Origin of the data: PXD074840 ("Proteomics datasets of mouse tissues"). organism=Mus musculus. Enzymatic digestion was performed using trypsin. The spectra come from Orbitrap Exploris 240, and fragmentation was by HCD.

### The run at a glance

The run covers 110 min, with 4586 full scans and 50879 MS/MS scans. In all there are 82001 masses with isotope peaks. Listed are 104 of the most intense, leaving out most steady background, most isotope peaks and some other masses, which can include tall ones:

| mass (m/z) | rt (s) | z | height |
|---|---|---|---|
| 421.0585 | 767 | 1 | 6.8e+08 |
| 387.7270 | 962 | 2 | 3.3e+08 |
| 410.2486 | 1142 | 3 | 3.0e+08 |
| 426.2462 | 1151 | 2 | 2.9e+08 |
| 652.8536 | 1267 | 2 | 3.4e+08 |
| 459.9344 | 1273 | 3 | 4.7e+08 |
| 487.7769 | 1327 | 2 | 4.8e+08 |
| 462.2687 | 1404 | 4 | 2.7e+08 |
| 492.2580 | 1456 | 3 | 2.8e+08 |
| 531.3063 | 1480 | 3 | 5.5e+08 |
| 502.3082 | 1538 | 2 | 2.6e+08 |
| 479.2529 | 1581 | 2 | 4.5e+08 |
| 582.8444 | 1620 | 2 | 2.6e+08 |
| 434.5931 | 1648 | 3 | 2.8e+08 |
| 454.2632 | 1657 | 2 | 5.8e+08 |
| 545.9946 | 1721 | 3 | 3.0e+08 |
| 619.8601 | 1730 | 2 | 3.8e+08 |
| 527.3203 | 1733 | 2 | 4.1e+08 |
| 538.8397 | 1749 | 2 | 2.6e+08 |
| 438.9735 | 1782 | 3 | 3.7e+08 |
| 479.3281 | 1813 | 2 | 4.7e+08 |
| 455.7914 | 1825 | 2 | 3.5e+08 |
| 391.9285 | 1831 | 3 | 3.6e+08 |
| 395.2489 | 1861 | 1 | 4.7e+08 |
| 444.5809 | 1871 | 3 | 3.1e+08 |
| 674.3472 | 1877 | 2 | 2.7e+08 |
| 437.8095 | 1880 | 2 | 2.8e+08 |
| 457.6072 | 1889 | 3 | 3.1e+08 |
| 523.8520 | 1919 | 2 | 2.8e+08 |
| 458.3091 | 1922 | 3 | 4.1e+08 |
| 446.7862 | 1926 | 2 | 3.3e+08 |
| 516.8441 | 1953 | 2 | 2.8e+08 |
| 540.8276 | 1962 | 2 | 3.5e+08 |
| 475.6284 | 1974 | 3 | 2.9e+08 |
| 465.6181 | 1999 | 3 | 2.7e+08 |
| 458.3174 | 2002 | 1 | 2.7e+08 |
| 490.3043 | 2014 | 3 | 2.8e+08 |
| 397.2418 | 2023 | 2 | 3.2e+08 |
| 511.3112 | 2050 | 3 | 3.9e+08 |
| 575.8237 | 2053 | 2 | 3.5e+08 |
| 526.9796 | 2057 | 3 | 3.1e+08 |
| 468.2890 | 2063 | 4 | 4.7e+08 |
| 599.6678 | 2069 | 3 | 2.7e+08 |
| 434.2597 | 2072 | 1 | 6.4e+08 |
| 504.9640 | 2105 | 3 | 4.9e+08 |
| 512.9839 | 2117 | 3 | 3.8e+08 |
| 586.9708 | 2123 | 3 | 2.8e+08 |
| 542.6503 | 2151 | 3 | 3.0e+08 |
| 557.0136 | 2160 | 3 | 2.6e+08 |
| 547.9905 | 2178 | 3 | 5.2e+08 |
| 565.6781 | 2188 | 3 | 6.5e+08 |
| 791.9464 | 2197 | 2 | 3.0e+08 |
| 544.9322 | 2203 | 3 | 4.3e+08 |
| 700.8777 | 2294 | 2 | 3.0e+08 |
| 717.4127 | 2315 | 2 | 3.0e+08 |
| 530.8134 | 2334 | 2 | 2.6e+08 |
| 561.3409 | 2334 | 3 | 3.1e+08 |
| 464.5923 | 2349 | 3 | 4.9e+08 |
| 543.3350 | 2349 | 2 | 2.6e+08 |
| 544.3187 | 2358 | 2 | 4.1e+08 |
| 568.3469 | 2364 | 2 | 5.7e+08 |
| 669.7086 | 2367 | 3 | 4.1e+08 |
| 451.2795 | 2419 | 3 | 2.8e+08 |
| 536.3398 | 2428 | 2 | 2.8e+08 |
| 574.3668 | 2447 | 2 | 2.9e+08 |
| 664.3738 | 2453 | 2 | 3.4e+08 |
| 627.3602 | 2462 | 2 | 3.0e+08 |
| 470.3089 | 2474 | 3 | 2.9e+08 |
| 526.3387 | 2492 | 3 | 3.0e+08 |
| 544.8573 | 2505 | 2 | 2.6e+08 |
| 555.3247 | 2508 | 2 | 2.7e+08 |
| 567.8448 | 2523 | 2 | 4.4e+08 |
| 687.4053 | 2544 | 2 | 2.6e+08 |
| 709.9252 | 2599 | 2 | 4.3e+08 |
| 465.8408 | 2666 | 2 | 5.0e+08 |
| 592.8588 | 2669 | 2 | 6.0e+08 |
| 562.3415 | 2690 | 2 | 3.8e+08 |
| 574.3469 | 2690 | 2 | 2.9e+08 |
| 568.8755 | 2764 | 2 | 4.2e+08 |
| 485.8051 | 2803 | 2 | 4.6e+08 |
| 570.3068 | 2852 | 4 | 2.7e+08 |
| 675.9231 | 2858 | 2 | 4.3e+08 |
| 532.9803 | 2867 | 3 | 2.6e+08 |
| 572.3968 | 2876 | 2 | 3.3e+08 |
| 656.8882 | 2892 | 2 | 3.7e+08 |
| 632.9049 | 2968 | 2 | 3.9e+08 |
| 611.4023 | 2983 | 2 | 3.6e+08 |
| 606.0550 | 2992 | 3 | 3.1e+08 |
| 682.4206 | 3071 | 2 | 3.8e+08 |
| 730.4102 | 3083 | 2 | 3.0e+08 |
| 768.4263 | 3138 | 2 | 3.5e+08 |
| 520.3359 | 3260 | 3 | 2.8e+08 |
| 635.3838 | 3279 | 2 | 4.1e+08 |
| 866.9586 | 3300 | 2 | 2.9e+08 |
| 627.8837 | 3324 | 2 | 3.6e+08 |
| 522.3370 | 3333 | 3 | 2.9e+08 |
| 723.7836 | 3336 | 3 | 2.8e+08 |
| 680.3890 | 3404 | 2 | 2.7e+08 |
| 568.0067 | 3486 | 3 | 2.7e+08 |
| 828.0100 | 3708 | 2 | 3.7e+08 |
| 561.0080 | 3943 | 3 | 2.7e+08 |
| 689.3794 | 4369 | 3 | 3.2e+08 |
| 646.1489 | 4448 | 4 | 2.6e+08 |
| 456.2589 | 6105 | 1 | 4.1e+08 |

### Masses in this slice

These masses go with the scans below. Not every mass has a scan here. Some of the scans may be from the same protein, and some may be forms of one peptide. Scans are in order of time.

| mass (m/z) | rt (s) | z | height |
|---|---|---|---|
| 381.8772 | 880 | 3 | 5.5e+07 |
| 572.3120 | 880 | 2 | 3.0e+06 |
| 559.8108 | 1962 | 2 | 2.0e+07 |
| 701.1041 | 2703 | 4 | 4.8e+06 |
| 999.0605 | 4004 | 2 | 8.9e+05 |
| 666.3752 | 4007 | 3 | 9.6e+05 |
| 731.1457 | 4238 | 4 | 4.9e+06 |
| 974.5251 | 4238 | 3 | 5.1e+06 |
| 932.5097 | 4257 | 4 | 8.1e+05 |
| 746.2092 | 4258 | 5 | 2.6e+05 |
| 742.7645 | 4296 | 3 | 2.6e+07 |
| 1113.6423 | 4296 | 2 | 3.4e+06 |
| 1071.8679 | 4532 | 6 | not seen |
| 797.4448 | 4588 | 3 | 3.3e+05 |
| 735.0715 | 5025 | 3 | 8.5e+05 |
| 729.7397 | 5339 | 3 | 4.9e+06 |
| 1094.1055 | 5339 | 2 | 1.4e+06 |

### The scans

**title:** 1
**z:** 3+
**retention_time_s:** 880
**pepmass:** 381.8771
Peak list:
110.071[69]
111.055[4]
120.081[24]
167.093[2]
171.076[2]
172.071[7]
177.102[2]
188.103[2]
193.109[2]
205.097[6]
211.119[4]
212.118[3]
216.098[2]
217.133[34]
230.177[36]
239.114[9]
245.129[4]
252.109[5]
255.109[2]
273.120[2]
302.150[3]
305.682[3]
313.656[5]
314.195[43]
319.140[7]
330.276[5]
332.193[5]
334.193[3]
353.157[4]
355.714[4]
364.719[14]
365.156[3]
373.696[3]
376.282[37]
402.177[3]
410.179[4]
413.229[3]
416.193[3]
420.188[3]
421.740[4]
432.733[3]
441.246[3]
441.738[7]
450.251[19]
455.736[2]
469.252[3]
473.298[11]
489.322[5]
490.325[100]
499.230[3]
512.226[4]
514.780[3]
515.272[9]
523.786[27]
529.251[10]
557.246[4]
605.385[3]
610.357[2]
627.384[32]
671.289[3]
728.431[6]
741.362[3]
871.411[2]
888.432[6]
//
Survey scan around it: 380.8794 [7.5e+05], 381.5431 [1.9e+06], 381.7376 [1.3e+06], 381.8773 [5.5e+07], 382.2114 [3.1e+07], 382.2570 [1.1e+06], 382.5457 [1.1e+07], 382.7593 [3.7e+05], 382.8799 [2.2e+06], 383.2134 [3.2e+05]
Proposed sequence: PFGNTHNK(+229.16) (high)
Source protein: Creatine kinase M-type (Ckm, P07310)
Ion assignments:
immonium H: 110.07
immonium F: 120.08
int. GN: 172.07
int. FG-CO: 177.10
int. NT-CO: 188.10
int. FG: 205.10
int. TH-CO: 211.12
int. NT: 216.10
a2: 217.13
int. TH: 239.11
b2: 245.13
int. HN: 252.11
int. GNT-H2O: 255.11
int. GNT: 273.12
b3: 302.15
y3-NH3 2+: 305.68
y3 2+: 314.20
b6-NH3 2+: 319.14
int. NTH: 353.16
y4-H2O 2+: 355.71
y4 2+: 364.72
y1: 376.28
int. GNTH: 410.18
y5-NH3 2+: 413.23
b4: 416.19
int. FGNT: 420.19
y5 2+: 421.74
y6-H2O 2+: 441.25
y6-NH3 2+: 441.74
y6 2+: 450.25
y2-NH3: 473.30
y2: 490.33
b5-H2O: 499.23
y7-H2O 2+: 514.78
y7-NH3 2+: 515.27
y7 2+: 523.79
y3-NH3: 610.36
y3: 627.38
y4: 728.43

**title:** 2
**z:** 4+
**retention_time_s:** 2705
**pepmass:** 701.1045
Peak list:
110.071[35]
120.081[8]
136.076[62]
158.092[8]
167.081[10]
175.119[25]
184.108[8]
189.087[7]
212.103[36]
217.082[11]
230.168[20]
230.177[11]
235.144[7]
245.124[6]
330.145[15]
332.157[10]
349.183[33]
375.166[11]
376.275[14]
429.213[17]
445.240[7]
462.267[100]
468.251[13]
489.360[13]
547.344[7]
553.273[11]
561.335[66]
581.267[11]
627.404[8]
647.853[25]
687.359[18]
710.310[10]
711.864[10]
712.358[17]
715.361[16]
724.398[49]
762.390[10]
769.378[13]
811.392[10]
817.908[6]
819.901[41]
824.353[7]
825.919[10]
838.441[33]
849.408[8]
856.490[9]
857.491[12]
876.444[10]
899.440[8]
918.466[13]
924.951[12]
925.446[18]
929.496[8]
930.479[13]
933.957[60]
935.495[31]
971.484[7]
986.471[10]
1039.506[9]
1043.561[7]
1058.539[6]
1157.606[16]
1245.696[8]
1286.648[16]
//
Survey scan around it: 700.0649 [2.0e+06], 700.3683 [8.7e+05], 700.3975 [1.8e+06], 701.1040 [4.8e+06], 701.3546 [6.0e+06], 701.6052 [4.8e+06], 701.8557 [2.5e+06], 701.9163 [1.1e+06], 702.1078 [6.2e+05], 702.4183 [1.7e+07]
Proposed sequence: TDLNHENLK(+229.16)GGDDLDPNYVLSSR (very high)
Source protein: Creatine kinase M-type (Ckm, P07310)
Ion assignments:
immonium H: 110.07
immonium Y: 136.08
y1-NH3: 158.09
y1: 175.12
int. PN-CO: 184.11
a2: 189.09
int. PN: 212.10
b2: 217.08
tag ion: 230.17
y2-NH3: 245.12
y3-NH3: 332.16
y3: 349.18
int. PNY: 375.17
y4-NH3: 445.24
y4: 462.27
y8 2+: 468.25
a5: 553.27
y5: 561.34
b5: 581.27
b9 2+: 647.85
b6: 710.31
y6: 724.40
b12 2+: 762.39
b13-NH3 2+: 811.39
b13 2+: 819.90
b7: 824.35
y7: 838.44
b14 2+: 876.44
y8-NH3: 918.47
b15-H2O 2+: 924.95
b15-NH3 2+: 925.45
b15 2+: 933.96
y8: 935.50
b17 2+: 1039.51

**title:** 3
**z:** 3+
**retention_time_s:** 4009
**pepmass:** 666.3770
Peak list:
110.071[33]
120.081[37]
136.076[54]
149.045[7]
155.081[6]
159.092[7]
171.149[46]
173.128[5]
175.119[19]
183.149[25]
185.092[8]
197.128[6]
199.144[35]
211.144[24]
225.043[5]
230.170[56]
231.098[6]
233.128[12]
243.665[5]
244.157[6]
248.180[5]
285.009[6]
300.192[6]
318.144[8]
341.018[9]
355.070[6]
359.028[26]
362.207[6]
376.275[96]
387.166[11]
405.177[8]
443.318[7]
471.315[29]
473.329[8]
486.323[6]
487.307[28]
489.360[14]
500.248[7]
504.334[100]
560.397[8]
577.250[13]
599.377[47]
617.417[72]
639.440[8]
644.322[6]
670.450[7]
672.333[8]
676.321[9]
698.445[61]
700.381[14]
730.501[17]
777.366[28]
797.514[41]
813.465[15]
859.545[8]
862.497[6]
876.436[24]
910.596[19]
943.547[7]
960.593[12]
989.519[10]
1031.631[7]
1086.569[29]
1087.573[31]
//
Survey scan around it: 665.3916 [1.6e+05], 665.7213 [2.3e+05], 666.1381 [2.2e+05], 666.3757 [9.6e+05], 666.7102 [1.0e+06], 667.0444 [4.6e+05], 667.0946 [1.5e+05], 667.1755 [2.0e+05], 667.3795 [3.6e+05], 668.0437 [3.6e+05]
Proposed sequence: VVYSPYGSLATEILQK(+229.16) (very high)
Source protein: UDP-glucuronosyltransferase 1A1 (Ugt1a1, Q63886)
Ion assignments:
immonium Y: 136.08
a2: 171.15
b2: 199.14
tag ion: 230.17
y2-NH3 2+: 244.16
int. PYG: 318.14
b3: 362.21
y1: 376.28
int. SPYG: 405.18
y2-H2O: 486.32
y2-NH3: 487.31
y2: 504.33
y3: 617.42
y4: 730.50
y5: 859.55
y6: 960.59
y7: 1031.63

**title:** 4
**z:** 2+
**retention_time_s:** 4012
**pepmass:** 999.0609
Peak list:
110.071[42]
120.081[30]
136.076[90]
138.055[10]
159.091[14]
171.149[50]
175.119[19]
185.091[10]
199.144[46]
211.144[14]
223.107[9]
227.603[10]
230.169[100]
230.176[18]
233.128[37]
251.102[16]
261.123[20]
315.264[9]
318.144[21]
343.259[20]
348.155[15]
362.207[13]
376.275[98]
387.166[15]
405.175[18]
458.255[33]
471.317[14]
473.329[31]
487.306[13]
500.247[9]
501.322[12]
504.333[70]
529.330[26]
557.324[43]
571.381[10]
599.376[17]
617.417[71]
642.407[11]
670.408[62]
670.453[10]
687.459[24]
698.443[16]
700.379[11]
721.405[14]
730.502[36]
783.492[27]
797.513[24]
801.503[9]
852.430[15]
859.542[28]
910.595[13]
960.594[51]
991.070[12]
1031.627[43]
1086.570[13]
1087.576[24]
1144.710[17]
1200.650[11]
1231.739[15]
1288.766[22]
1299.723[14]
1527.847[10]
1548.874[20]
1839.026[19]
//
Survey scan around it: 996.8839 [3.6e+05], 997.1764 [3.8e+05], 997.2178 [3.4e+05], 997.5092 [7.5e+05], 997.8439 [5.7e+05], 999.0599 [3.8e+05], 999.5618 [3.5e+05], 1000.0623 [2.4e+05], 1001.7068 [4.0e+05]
The same neutral mass as scan 3, in a different charge state and at about the same time. Recurring here: scan 3's b3, y1, y2, y3, y4, y5, y6 and y7.
Proposed sequence: VVYSPYGSLATEILQK(+229.16) (very high)
Source protein: UDP-glucuronosyltransferase 1A1 (Ugt1a1, Q63886)
Ion assignments:
immonium Y: 136.08
a2: 171.15
int. SP: 185.09
b2: 199.14
int. YS-CO: 223.11
tag ion: 230.17
int. PY-CO: 233.13
int. YS: 251.10
int. PY: 261.12
int. PYG: 318.14
int. YSP: 348.16
b3: 362.21
y1: 376.28
int. SPYG: 405.18
y2-NH3: 487.31
y2: 504.33
y3: 617.42
y4: 730.50
y5: 859.54
y6: 960.59
y7: 1031.63
y8: 1144.71
y9: 1231.74
y10: 1288.77
y12: 1548.87

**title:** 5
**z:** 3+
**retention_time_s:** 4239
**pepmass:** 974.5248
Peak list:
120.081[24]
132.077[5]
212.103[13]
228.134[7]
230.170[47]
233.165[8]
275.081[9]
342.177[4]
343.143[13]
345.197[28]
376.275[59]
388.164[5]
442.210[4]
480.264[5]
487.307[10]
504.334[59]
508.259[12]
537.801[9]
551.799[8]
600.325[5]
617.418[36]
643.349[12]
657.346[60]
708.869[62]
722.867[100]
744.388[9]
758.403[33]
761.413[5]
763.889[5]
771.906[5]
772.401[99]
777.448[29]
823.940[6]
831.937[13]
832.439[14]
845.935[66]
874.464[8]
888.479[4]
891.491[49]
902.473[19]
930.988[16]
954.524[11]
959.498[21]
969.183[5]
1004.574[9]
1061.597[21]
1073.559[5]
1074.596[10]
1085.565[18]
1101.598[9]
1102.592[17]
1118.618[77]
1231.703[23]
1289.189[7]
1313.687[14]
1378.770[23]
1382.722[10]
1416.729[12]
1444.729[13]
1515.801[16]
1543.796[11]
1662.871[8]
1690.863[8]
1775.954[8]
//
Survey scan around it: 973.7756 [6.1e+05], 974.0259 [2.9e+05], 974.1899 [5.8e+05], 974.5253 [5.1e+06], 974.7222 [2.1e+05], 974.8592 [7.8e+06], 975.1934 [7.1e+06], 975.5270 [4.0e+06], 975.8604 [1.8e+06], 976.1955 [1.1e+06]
Proposed sequence: (+229.16)-DYPRPIMPNMVFIGGINC(+57.02)LQK(+229.16) (very high)
Source protein: UDP-glucuronosyltransferase 1A1 (Ugt1a1, Q63886)
Ion assignments:
immonium F: 120.08
int. PN: 212.10
int. IN: 228.13
tag ion: 230.17
int. NC(+57.02): 275.08
int. GGIN: 342.18
int. MPN: 343.14
b1: 345.20
y1: 376.28
int. INC(+57.02): 388.16
int. PNMV: 442.21
a2: 480.26
y2-NH3: 487.31
y2: 504.33
b2: 508.26
b7 2+: 551.80
b8 2+: 600.33
y3: 617.42
b9 2+: 657.35
b10 2+: 722.87
b4-NH3: 744.39
b4: 761.41
b11-NH3 2+: 763.89
b11 2+: 772.40
y4: 777.45
b12 2+: 845.94
y5-NH3: 874.46
y5: 891.49
b13 2+: 902.47
b14 2+: 930.99
b6-NH3: 954.52
b15 2+: 959.50
y6: 1004.57
y7: 1061.60
a7: 1074.60
b7-NH3: 1085.57
y8-NH3: 1101.60
b7: 1102.59
y8: 1118.62
y9: 1231.70
y20 2+: 1289.19
b9: 1313.69
y10: 1378.77
a10: 1416.73
b10: 1444.73
a11: 1515.80
b11: 1543.80
a12: 1662.87
b12: 1690.86

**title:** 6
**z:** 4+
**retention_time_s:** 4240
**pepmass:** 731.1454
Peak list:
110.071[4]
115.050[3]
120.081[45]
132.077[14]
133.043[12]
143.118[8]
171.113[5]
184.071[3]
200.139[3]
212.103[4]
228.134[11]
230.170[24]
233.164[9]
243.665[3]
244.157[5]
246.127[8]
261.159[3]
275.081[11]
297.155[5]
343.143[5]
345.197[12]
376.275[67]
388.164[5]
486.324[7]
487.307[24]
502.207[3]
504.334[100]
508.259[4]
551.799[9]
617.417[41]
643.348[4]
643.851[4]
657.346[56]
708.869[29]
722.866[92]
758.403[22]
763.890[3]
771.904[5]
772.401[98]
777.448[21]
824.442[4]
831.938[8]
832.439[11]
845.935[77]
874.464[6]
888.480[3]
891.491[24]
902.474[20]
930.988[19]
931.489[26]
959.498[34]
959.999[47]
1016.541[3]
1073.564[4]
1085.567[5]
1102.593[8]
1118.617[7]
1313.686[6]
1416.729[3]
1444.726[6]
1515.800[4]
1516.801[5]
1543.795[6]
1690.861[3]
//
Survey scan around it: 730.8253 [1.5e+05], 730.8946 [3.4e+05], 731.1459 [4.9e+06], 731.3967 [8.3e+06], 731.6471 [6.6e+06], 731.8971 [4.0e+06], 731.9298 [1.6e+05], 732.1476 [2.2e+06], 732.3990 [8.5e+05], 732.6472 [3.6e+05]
The same neutral mass as scan 5, in a different charge state and at about the same time. Recurring here: scan 5's b14 2+, b15 2+, y1, y2, y3, y4, y5 and y8.
Proposed sequence: (+229.16)-DYPRPIMPNMVFIGGINC(+57.02)LQK(+229.16) (very high)
Source protein: UDP-glucuronosyltransferase 1A1 (Ugt1a1, Q63886)
Ion assignments:
int. GG: 115.05
immonium F: 120.08
immonium C(cam): 133.04
int. IG-CO: 143.12
int. IG: 171.11
int. IN-CO: 200.14
int. PN: 212.10
int. IN: 228.13
tag ion: 230.17
int. FI-CO: 233.16
y2-NH3 2+: 244.16
int. FI: 261.16
int. NC(+57.02): 275.08
int. MPN: 343.14
b1: 345.20
y1: 376.28
int. INC(+57.02): 388.16
y2-H2O: 486.32
y2-NH3: 487.31
y2: 504.33
b2: 508.26
b7 2+: 551.80
y3: 617.42
b9 2+: 657.35
b10 2+: 722.87
b11-NH3 2+: 763.89
b11 2+: 772.40
y4: 777.45
b12 2+: 845.94
y5-NH3: 874.46
y5: 891.49
b13 2+: 902.47
b14 2+: 930.99
b14 2+ iso1: 931.49
b15 2+: 959.50
b15 2+ iso1: 960.00
b7-NH3: 1085.57
b7: 1102.59
y8: 1118.62
b9: 1313.69
a10: 1416.73
b10: 1444.73
a11: 1515.80
a11 iso1: 1516.80
b11: 1543.80
b12: 1690.86

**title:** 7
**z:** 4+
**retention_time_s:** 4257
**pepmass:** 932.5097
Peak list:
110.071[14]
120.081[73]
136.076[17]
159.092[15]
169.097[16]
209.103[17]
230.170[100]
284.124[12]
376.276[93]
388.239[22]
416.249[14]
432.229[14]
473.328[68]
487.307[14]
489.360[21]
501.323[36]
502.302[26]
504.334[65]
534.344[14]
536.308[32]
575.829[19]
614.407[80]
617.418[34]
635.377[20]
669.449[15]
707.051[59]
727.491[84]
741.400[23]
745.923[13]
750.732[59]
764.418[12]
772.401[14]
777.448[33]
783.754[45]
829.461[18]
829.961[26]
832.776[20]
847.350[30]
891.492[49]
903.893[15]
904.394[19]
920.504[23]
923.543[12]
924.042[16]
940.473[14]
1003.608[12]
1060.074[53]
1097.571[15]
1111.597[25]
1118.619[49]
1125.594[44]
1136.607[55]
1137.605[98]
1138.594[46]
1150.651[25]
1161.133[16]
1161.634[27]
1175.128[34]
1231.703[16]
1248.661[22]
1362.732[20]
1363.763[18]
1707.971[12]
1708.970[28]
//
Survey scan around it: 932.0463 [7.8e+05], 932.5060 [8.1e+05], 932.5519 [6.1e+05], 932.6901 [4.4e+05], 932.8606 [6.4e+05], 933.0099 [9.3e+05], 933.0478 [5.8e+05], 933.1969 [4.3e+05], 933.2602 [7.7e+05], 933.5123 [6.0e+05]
Compared with scan 5, this peptide measures about 805.46 Da heavier. The peaks in common include that scan's y1, y2, y3, y4, y5, y8 and y9. Shifted by that mass, divided by the ion's charge: that scan's b1 to 1150.65 (b6 here), b9 2+ to 1060.07 (b14 2+ here), b10 2+ to 1125.59 (b15 2+ here), b11 2+ to 1175.13 (b16 2+ here), b12 2+ to 1248.66 (b17 2+ here).
Proposed sequence: (+229.16)-SDFVK(+229.16)DYPRPIMPNMVFIGGINC(+57.02)LQK(+229.16) (very high)
Source protein: UDP-glucuronosyltransferase 1A1 (Ugt1a1, Q63886)
Ion assignments:
immonium F: 120.08
immonium Y: 136.08
tag ion: 230.17
y1: 376.28
b2: 432.23
y2-NH3: 487.31
y2: 504.33
b6 2+: 575.83
y3: 617.42
b14 3+: 707.05
b15 3+: 750.73
y4: 777.45
b16 3+: 783.75
b17 3+: 832.78
y5: 891.49
b14 2+: 1060.07
y8: 1118.62
b15 2+: 1125.59
y25 3+: 1137.61
b6: 1150.65
b16 2+: 1175.13
y9: 1231.70
b17 2+: 1248.66
Likely interfering peptide: (+229.16)-GTILLPNMSSMLK(+229.16)/2 at m/z 932.05, with b2 388.24, y2 489.36, b3 501.32, b4 614.41, b5 727.49, y8 1136.61

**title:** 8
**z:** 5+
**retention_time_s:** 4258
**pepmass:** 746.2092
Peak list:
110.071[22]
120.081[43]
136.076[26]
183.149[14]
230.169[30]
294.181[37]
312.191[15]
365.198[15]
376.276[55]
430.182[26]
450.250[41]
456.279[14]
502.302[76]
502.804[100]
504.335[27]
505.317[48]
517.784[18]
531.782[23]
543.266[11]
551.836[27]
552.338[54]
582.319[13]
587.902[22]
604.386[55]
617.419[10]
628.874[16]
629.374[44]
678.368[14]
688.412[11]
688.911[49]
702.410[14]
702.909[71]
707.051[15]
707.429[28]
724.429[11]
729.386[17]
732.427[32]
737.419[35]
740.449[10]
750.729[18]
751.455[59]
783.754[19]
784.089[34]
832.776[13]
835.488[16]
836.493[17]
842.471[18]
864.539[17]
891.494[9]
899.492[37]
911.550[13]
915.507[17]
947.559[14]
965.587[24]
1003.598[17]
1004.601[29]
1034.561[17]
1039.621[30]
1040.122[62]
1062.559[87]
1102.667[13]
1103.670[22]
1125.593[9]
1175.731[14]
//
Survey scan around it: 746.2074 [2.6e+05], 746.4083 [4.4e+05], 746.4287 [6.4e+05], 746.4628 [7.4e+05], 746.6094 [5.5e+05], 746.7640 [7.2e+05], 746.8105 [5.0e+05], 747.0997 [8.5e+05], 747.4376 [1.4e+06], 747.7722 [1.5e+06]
The same neutral mass as scan 7, at another charge and at about the same time. Recurring here: that scan's b15 2+, b15 3+, b16 3+, b17 3+, y1, y2, y3 and y5.
Proposed sequence: (+229.16)-SDFVK(+229.16)DYPRPIMPNMVFIGGINC(+57.02)LQK(+229.16) (high)
Source protein: UDP-glucuronosyltransferase 1A1 (Ugt1a1, Q63886)
Ion assignments:
immonium F: 120.08
immonium Y: 136.08
tag ion: 230.17
y1: 376.28
y2: 504.34
y3: 617.42
b4: 678.37
b14 3+: 707.05
b15 3+: 750.73
b16 3+: 783.75
b16 3+ iso1: 784.09
b17 3+: 832.78
y5: 891.49
b15 2+: 1125.59

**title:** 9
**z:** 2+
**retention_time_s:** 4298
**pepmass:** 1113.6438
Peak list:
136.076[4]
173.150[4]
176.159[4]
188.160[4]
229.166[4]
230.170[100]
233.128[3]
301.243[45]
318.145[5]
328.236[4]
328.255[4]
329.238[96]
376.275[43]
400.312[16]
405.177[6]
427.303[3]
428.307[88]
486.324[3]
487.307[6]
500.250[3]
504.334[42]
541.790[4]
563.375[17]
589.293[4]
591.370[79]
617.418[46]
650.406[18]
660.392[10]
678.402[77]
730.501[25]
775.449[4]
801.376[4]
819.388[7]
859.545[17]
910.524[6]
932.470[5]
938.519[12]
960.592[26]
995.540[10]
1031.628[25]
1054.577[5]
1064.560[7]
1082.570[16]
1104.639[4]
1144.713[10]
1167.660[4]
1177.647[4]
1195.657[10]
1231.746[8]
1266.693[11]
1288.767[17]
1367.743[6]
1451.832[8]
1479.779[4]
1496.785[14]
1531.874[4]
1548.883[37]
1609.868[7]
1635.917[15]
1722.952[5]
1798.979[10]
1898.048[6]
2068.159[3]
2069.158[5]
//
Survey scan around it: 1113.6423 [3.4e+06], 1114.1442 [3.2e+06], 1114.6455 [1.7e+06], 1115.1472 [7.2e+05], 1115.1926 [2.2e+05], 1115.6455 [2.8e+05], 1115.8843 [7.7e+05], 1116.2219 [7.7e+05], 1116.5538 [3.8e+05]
Relative to scan 3, this peptide measures about 229.16 Da heavier. The peaks in common include scan 3's y1, y2, y3, y4, y5, y6 and y7. Shifted by that mass: that scan's b2 to 428.31, b3 to 591.37.
Proposed sequence: (+229.16)-VVYSPYGSLATEILQK(+229.16) (very high)
Source protein: UDP-glucuronosyltransferase 1A1 (Ugt1a1, Q63886)
Ion assignments:
immonium Y: 136.08
tag ion: 230.17
a1: 301.24
int. PYG: 318.15
b1: 329.24
y1: 376.28
a2: 400.31
int. SPYG: 405.18
b2: 428.31
y2-H2O: 486.32
y2-NH3: 487.31
y2: 504.33
a3: 563.38
b3: 591.37
y3: 617.42
a4: 650.41
b4-H2O: 660.39
b4: 678.40
y4: 730.50
b5: 775.45
y5: 859.55
a6: 910.52
b6: 938.52
y6: 960.59
b7: 995.54
y7: 1031.63
a8: 1054.58
b8-H2O: 1064.56
b8: 1082.57
p-H2O 2+: 1104.64
y8: 1144.71
a9: 1167.66
b9-H2O: 1177.65
b9: 1195.66
y9: 1231.75
b10: 1266.69
y10: 1288.77
b11: 1367.74
y11: 1451.83
b12: 1496.79
y12: 1548.88
b13: 1609.87
y13: 1635.92
b14: 1722.95
y14: 1798.98
y15: 1898.05

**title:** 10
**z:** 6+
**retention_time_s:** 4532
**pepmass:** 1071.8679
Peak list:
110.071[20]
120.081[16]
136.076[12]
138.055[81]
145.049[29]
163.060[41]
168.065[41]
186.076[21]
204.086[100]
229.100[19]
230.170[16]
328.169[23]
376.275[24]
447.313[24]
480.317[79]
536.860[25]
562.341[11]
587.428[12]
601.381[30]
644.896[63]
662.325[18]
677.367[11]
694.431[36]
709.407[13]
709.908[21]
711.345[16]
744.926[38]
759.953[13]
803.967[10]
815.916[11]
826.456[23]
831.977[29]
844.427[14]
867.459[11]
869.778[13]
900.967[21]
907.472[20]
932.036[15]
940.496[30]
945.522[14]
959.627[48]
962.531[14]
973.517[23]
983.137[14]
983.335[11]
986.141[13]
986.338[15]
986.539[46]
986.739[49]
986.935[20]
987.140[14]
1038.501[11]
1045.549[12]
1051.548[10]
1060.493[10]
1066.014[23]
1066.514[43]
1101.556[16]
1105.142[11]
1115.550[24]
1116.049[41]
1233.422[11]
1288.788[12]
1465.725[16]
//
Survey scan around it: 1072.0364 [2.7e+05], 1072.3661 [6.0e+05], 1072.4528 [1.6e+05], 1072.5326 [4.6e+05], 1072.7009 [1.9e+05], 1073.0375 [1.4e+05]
Proposed sequence: (+229.16)-K(+229.16)PLSQEFEAYVN(+1702.58)ASGEHGIVVFSLGSMVSEIPEK(+229.16)K(+229.16) (high)
Source protein: UDP-glucuronosyltransferase 1A1 (Ugt1a1, Q63886) (or a close relative)
Ion assignments:
immonium H: 110.07
immonium F: 120.08
immonium Y: 136.08
ox HexNAc fragment: 138.06
ox HexNAc-2H2O: 168.07
ox HexNAc-H2O: 186.08
ox HexNAc: 204.09
tag ion: 230.17
y1: 376.28
y4 2+: 480.32
y5 2+: 536.86
b1: 587.43
y6 2+: 601.38
y8 2+: 694.43
b8 2+: 709.41
b8 2+ iso1: 709.91
b9 2+: 744.93
y9 2+: 759.95
b10 2+: 826.46
y11 2+: 831.98
y13 2+: 932.04
Y0 5+: 945.52
y4: 959.63
Y1 5+: 986.14
Y1 5+ iso1: 986.34
Y1 5+ iso2: 986.54
Y1 5+ iso3: 986.74

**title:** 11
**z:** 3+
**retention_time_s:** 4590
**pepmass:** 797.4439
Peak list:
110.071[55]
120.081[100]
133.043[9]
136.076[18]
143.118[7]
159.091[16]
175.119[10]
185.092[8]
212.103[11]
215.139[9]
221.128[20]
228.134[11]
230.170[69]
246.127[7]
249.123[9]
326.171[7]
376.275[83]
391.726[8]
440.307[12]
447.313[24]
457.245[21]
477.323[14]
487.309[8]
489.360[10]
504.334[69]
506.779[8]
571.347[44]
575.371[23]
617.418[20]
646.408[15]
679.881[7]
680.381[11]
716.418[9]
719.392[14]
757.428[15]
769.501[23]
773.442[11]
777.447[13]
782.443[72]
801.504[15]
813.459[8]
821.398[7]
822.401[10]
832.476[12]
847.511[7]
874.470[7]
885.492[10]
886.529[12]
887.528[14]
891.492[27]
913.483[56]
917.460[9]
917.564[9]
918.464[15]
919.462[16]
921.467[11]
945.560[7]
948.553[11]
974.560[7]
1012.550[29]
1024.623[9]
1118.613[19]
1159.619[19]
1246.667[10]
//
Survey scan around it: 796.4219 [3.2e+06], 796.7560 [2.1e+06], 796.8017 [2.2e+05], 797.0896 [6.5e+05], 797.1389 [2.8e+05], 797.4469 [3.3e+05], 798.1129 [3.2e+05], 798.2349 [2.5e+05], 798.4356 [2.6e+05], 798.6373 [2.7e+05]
Against scan 6, the neutral mass is about 531.24 Da lighter. Shared peaks include scan 6's y1, y2, y3, y4, y5 and y8. Shifted by that mass: that scan's b7 to 571.35 (b3 here), b9 to 782.44 (b5 here), b10 to 913.48 (b6 here), b11 to 1012.55 (b7 here), b12 to 1159.62 (b8 here).
Proposed sequence: (+229.16)-PIMPNMVFIGGINC(+57.02)LQK(+229.16) (very high)
Source protein: UDP-glucuronosyltransferase 1A1 (Ugt1a1, Q63886)
Ion assignments:
immonium F: 120.08
immonium C(cam): 133.04
int. PN: 212.10
int. IN: 228.13
tag ion: 230.17
y1: 376.28
b2: 440.31
y2-NH3: 487.31
y2: 504.33
b3: 571.35
y3: 617.42
y4: 777.45
b5: 782.44
y5-NH3: 874.47
a6: 885.49
y5: 891.49
b6: 913.48
b7: 1012.55
y8: 1118.61
b8: 1159.62

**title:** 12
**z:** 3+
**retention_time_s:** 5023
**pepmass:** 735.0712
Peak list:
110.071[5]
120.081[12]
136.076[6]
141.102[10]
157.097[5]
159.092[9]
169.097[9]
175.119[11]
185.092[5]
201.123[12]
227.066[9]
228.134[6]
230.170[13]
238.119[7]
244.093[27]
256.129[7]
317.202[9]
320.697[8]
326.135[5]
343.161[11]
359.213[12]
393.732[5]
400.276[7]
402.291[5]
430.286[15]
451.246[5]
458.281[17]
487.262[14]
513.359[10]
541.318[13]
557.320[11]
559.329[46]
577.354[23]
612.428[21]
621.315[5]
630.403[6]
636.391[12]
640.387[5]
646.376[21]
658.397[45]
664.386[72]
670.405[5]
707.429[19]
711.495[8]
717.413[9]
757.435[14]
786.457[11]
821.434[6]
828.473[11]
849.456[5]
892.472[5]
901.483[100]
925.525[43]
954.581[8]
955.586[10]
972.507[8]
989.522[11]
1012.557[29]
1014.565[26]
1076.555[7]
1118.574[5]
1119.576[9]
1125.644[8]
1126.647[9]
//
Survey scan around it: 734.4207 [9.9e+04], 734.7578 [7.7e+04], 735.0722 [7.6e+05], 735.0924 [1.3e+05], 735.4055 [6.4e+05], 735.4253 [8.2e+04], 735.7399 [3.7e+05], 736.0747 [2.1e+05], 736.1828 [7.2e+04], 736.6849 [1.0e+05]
Proposed sequence: (+229.16)-EVTVQDLLSPASIWLM(+15.99)R (very high)
Source protein: UDP-glucuronosyltransferase 1A1 (Ugt1a1, Q63886)
Ion assignments:
immonium W: 159.09
y1: 175.12
tag ion: 230.17
int. SPA-H2O: 238.12
int. SPA: 256.13
int. VQD: 343.16
b1: 359.21
a2: 430.29
b2: 458.28
b3-H2O: 541.32
y4-CH4SO: 557.32
b3: 559.33
y4: 621.32
a4: 630.40
b4-H2O: 640.39
b4: 658.40
y5-CH4SO: 670.41
y6-CH4SO: 757.44
b5: 786.46
y6: 821.43
y7-CH4SO: 828.47
y7: 892.47
b6: 901.48
y8-CH4SO: 925.53
y8: 989.52
y9-CH4SO: 1012.56
b7: 1014.57
y9: 1076.56
y10-CH4SO: 1125.64
y10-CH4SO iso1: 1126.65

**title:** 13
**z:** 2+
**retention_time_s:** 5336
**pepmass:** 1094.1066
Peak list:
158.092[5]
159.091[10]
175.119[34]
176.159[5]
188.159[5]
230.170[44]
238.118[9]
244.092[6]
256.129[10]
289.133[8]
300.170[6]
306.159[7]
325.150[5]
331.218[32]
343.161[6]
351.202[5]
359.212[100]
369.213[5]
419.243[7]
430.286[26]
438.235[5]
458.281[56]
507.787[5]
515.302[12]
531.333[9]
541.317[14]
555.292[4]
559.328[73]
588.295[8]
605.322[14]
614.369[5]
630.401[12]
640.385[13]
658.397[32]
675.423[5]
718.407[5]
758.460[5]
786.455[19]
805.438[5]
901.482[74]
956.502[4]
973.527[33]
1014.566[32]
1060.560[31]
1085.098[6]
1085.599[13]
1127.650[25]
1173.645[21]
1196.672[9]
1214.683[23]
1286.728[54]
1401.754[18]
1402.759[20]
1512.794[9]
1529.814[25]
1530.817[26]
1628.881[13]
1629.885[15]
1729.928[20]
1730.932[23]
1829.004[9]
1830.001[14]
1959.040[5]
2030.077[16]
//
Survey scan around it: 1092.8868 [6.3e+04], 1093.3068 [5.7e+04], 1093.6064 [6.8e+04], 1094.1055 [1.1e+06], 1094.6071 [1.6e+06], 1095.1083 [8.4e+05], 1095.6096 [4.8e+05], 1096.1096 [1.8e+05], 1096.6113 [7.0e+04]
Against scan 12, this peptide measures about 15.99 Da lighter. Recurring here: that scan's b1, b2, b3, b4, b5, b6, b7 and y1. Shifted by that mass: that scan's y4 to 605.32, y6 to 805.44, y8 to 973.53, y9 to 1060.56.
Proposed sequence: (+229.16)-EVTVQDLLSPASIWLMR (very high)
Source protein: UDP-glucuronosyltransferase 1A1 (Ugt1a1, Q63886)
Ion assignments:
y1-NH3: 158.09
immonium W: 159.09
y1: 175.12
tag ion: 230.17
int. SPA-H2O: 238.12
int. QD: 244.09
int. SPA: 256.13
y2-NH3: 289.13
int. IW: 300.17
y2: 306.16
a1: 331.22
int. VQD: 343.16
b1: 359.21
int. LSPA: 369.21
y3: 419.24
a2: 430.29
b2: 458.28
a3: 531.33
b3-H2O: 541.32
int. PASIW: 555.29
b3: 559.33
y4-NH3: 588.30
y4: 605.32
a4: 630.40
b4-H2O: 640.39
b4: 658.40
y5: 718.41
a5: 758.46
b5: 786.46
y6: 805.44
b6: 901.48
y8-NH3: 956.50
y8: 973.53
b7: 1014.57
y9: 1060.56
p-H2O 2+: 1085.10
p-NH3 2+: 1085.60
b8: 1127.65
y10: 1173.65
b9-H2O: 1196.67
b9: 1214.68
y11: 1286.73
y12: 1401.75
y12 iso1: 1402.76
y13-NH3: 1512.79
y13: 1529.81
y13 iso1: 1530.82
y14: 1628.88
y14 iso1: 1629.89
y15: 1729.93
y15 iso1: 1730.93
y16: 1829.00
y16 iso1: 1830.00

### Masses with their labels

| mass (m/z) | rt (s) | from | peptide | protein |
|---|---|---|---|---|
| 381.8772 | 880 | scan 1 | PFGNTHNK(+229.16) | Ckm |
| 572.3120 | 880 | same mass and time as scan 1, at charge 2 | PFGNTHNK(+229.16) | Ckm |
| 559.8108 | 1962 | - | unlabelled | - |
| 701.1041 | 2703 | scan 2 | TDLNHENLK(+229.16)GGDDLDPNYVLSSR | Ckm |
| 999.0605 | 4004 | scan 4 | VVYSPYGSLATEILQK(+229.16) | Ugt1a1 |
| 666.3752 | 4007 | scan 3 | VVYSPYGSLATEILQK(+229.16) | Ugt1a1 |
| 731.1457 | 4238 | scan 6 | (+229.16)-DYPRPIMPNMVFIGGINC(+57.02)LQK(+229.16) | Ugt1a1 |
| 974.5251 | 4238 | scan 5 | (+229.16)-DYPRPIMPNMVFIGGINC(+57.02)LQK(+229.16) | Ugt1a1 |
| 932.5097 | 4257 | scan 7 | (+229.16)-SDFVK(+229.16)DYPRPIMPNMVFIGGINC(+57.02)LQK(+229.16) | Ugt1a1 |
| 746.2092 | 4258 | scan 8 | (+229.16)-SDFVK(+229.16)DYPRPIMPNMVFIGGINC(+57.02)LQK(+229.16) | Ugt1a1 |
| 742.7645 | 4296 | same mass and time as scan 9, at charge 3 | (+229.16)-VVYSPYGSLATEILQK(+229.16) | Ugt1a1 |
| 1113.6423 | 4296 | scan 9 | (+229.16)-VVYSPYGSLATEILQK(+229.16) | Ugt1a1 |
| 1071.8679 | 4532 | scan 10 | (+229.16)-K(+229.16)PLSQEFEAYVN(+1702.58)ASGEHGIVVFSLGSMVSEIPEK(+229.16)K(+229.16) | Ugt1a1 (or a close relative) |
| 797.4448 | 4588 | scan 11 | (+229.16)-PIMPNMVFIGGINC(+57.02)LQK(+229.16) | Ugt1a1 |
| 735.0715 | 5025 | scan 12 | (+229.16)-EVTVQDLLSPASIWLM(+15.99)R | Ugt1a1 |
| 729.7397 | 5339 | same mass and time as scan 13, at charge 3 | (+229.16)-EVTVQDLLSPASIWLMR | Ugt1a1 |
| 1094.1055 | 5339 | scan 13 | (+229.16)-EVTVQDLLSPASIWLMR | Ugt1a1 |

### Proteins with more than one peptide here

- Scans 1 and 2: 2 peptides of Creatine kinase M-type (Ckm, P07310). These scans cover residues 2-9 and 108-130 of its 381 residues.
- Scans 3, 4, 5, 6, 7, 8, 9, 10, 11, 12 and 13: 6 peptides of UDP-glucuronosyltransferase 1A1 (Ugt1a1, Q63886). These scans cover residues 227-320 of its 535 residues. 1 of the peptides could also come from a close relative.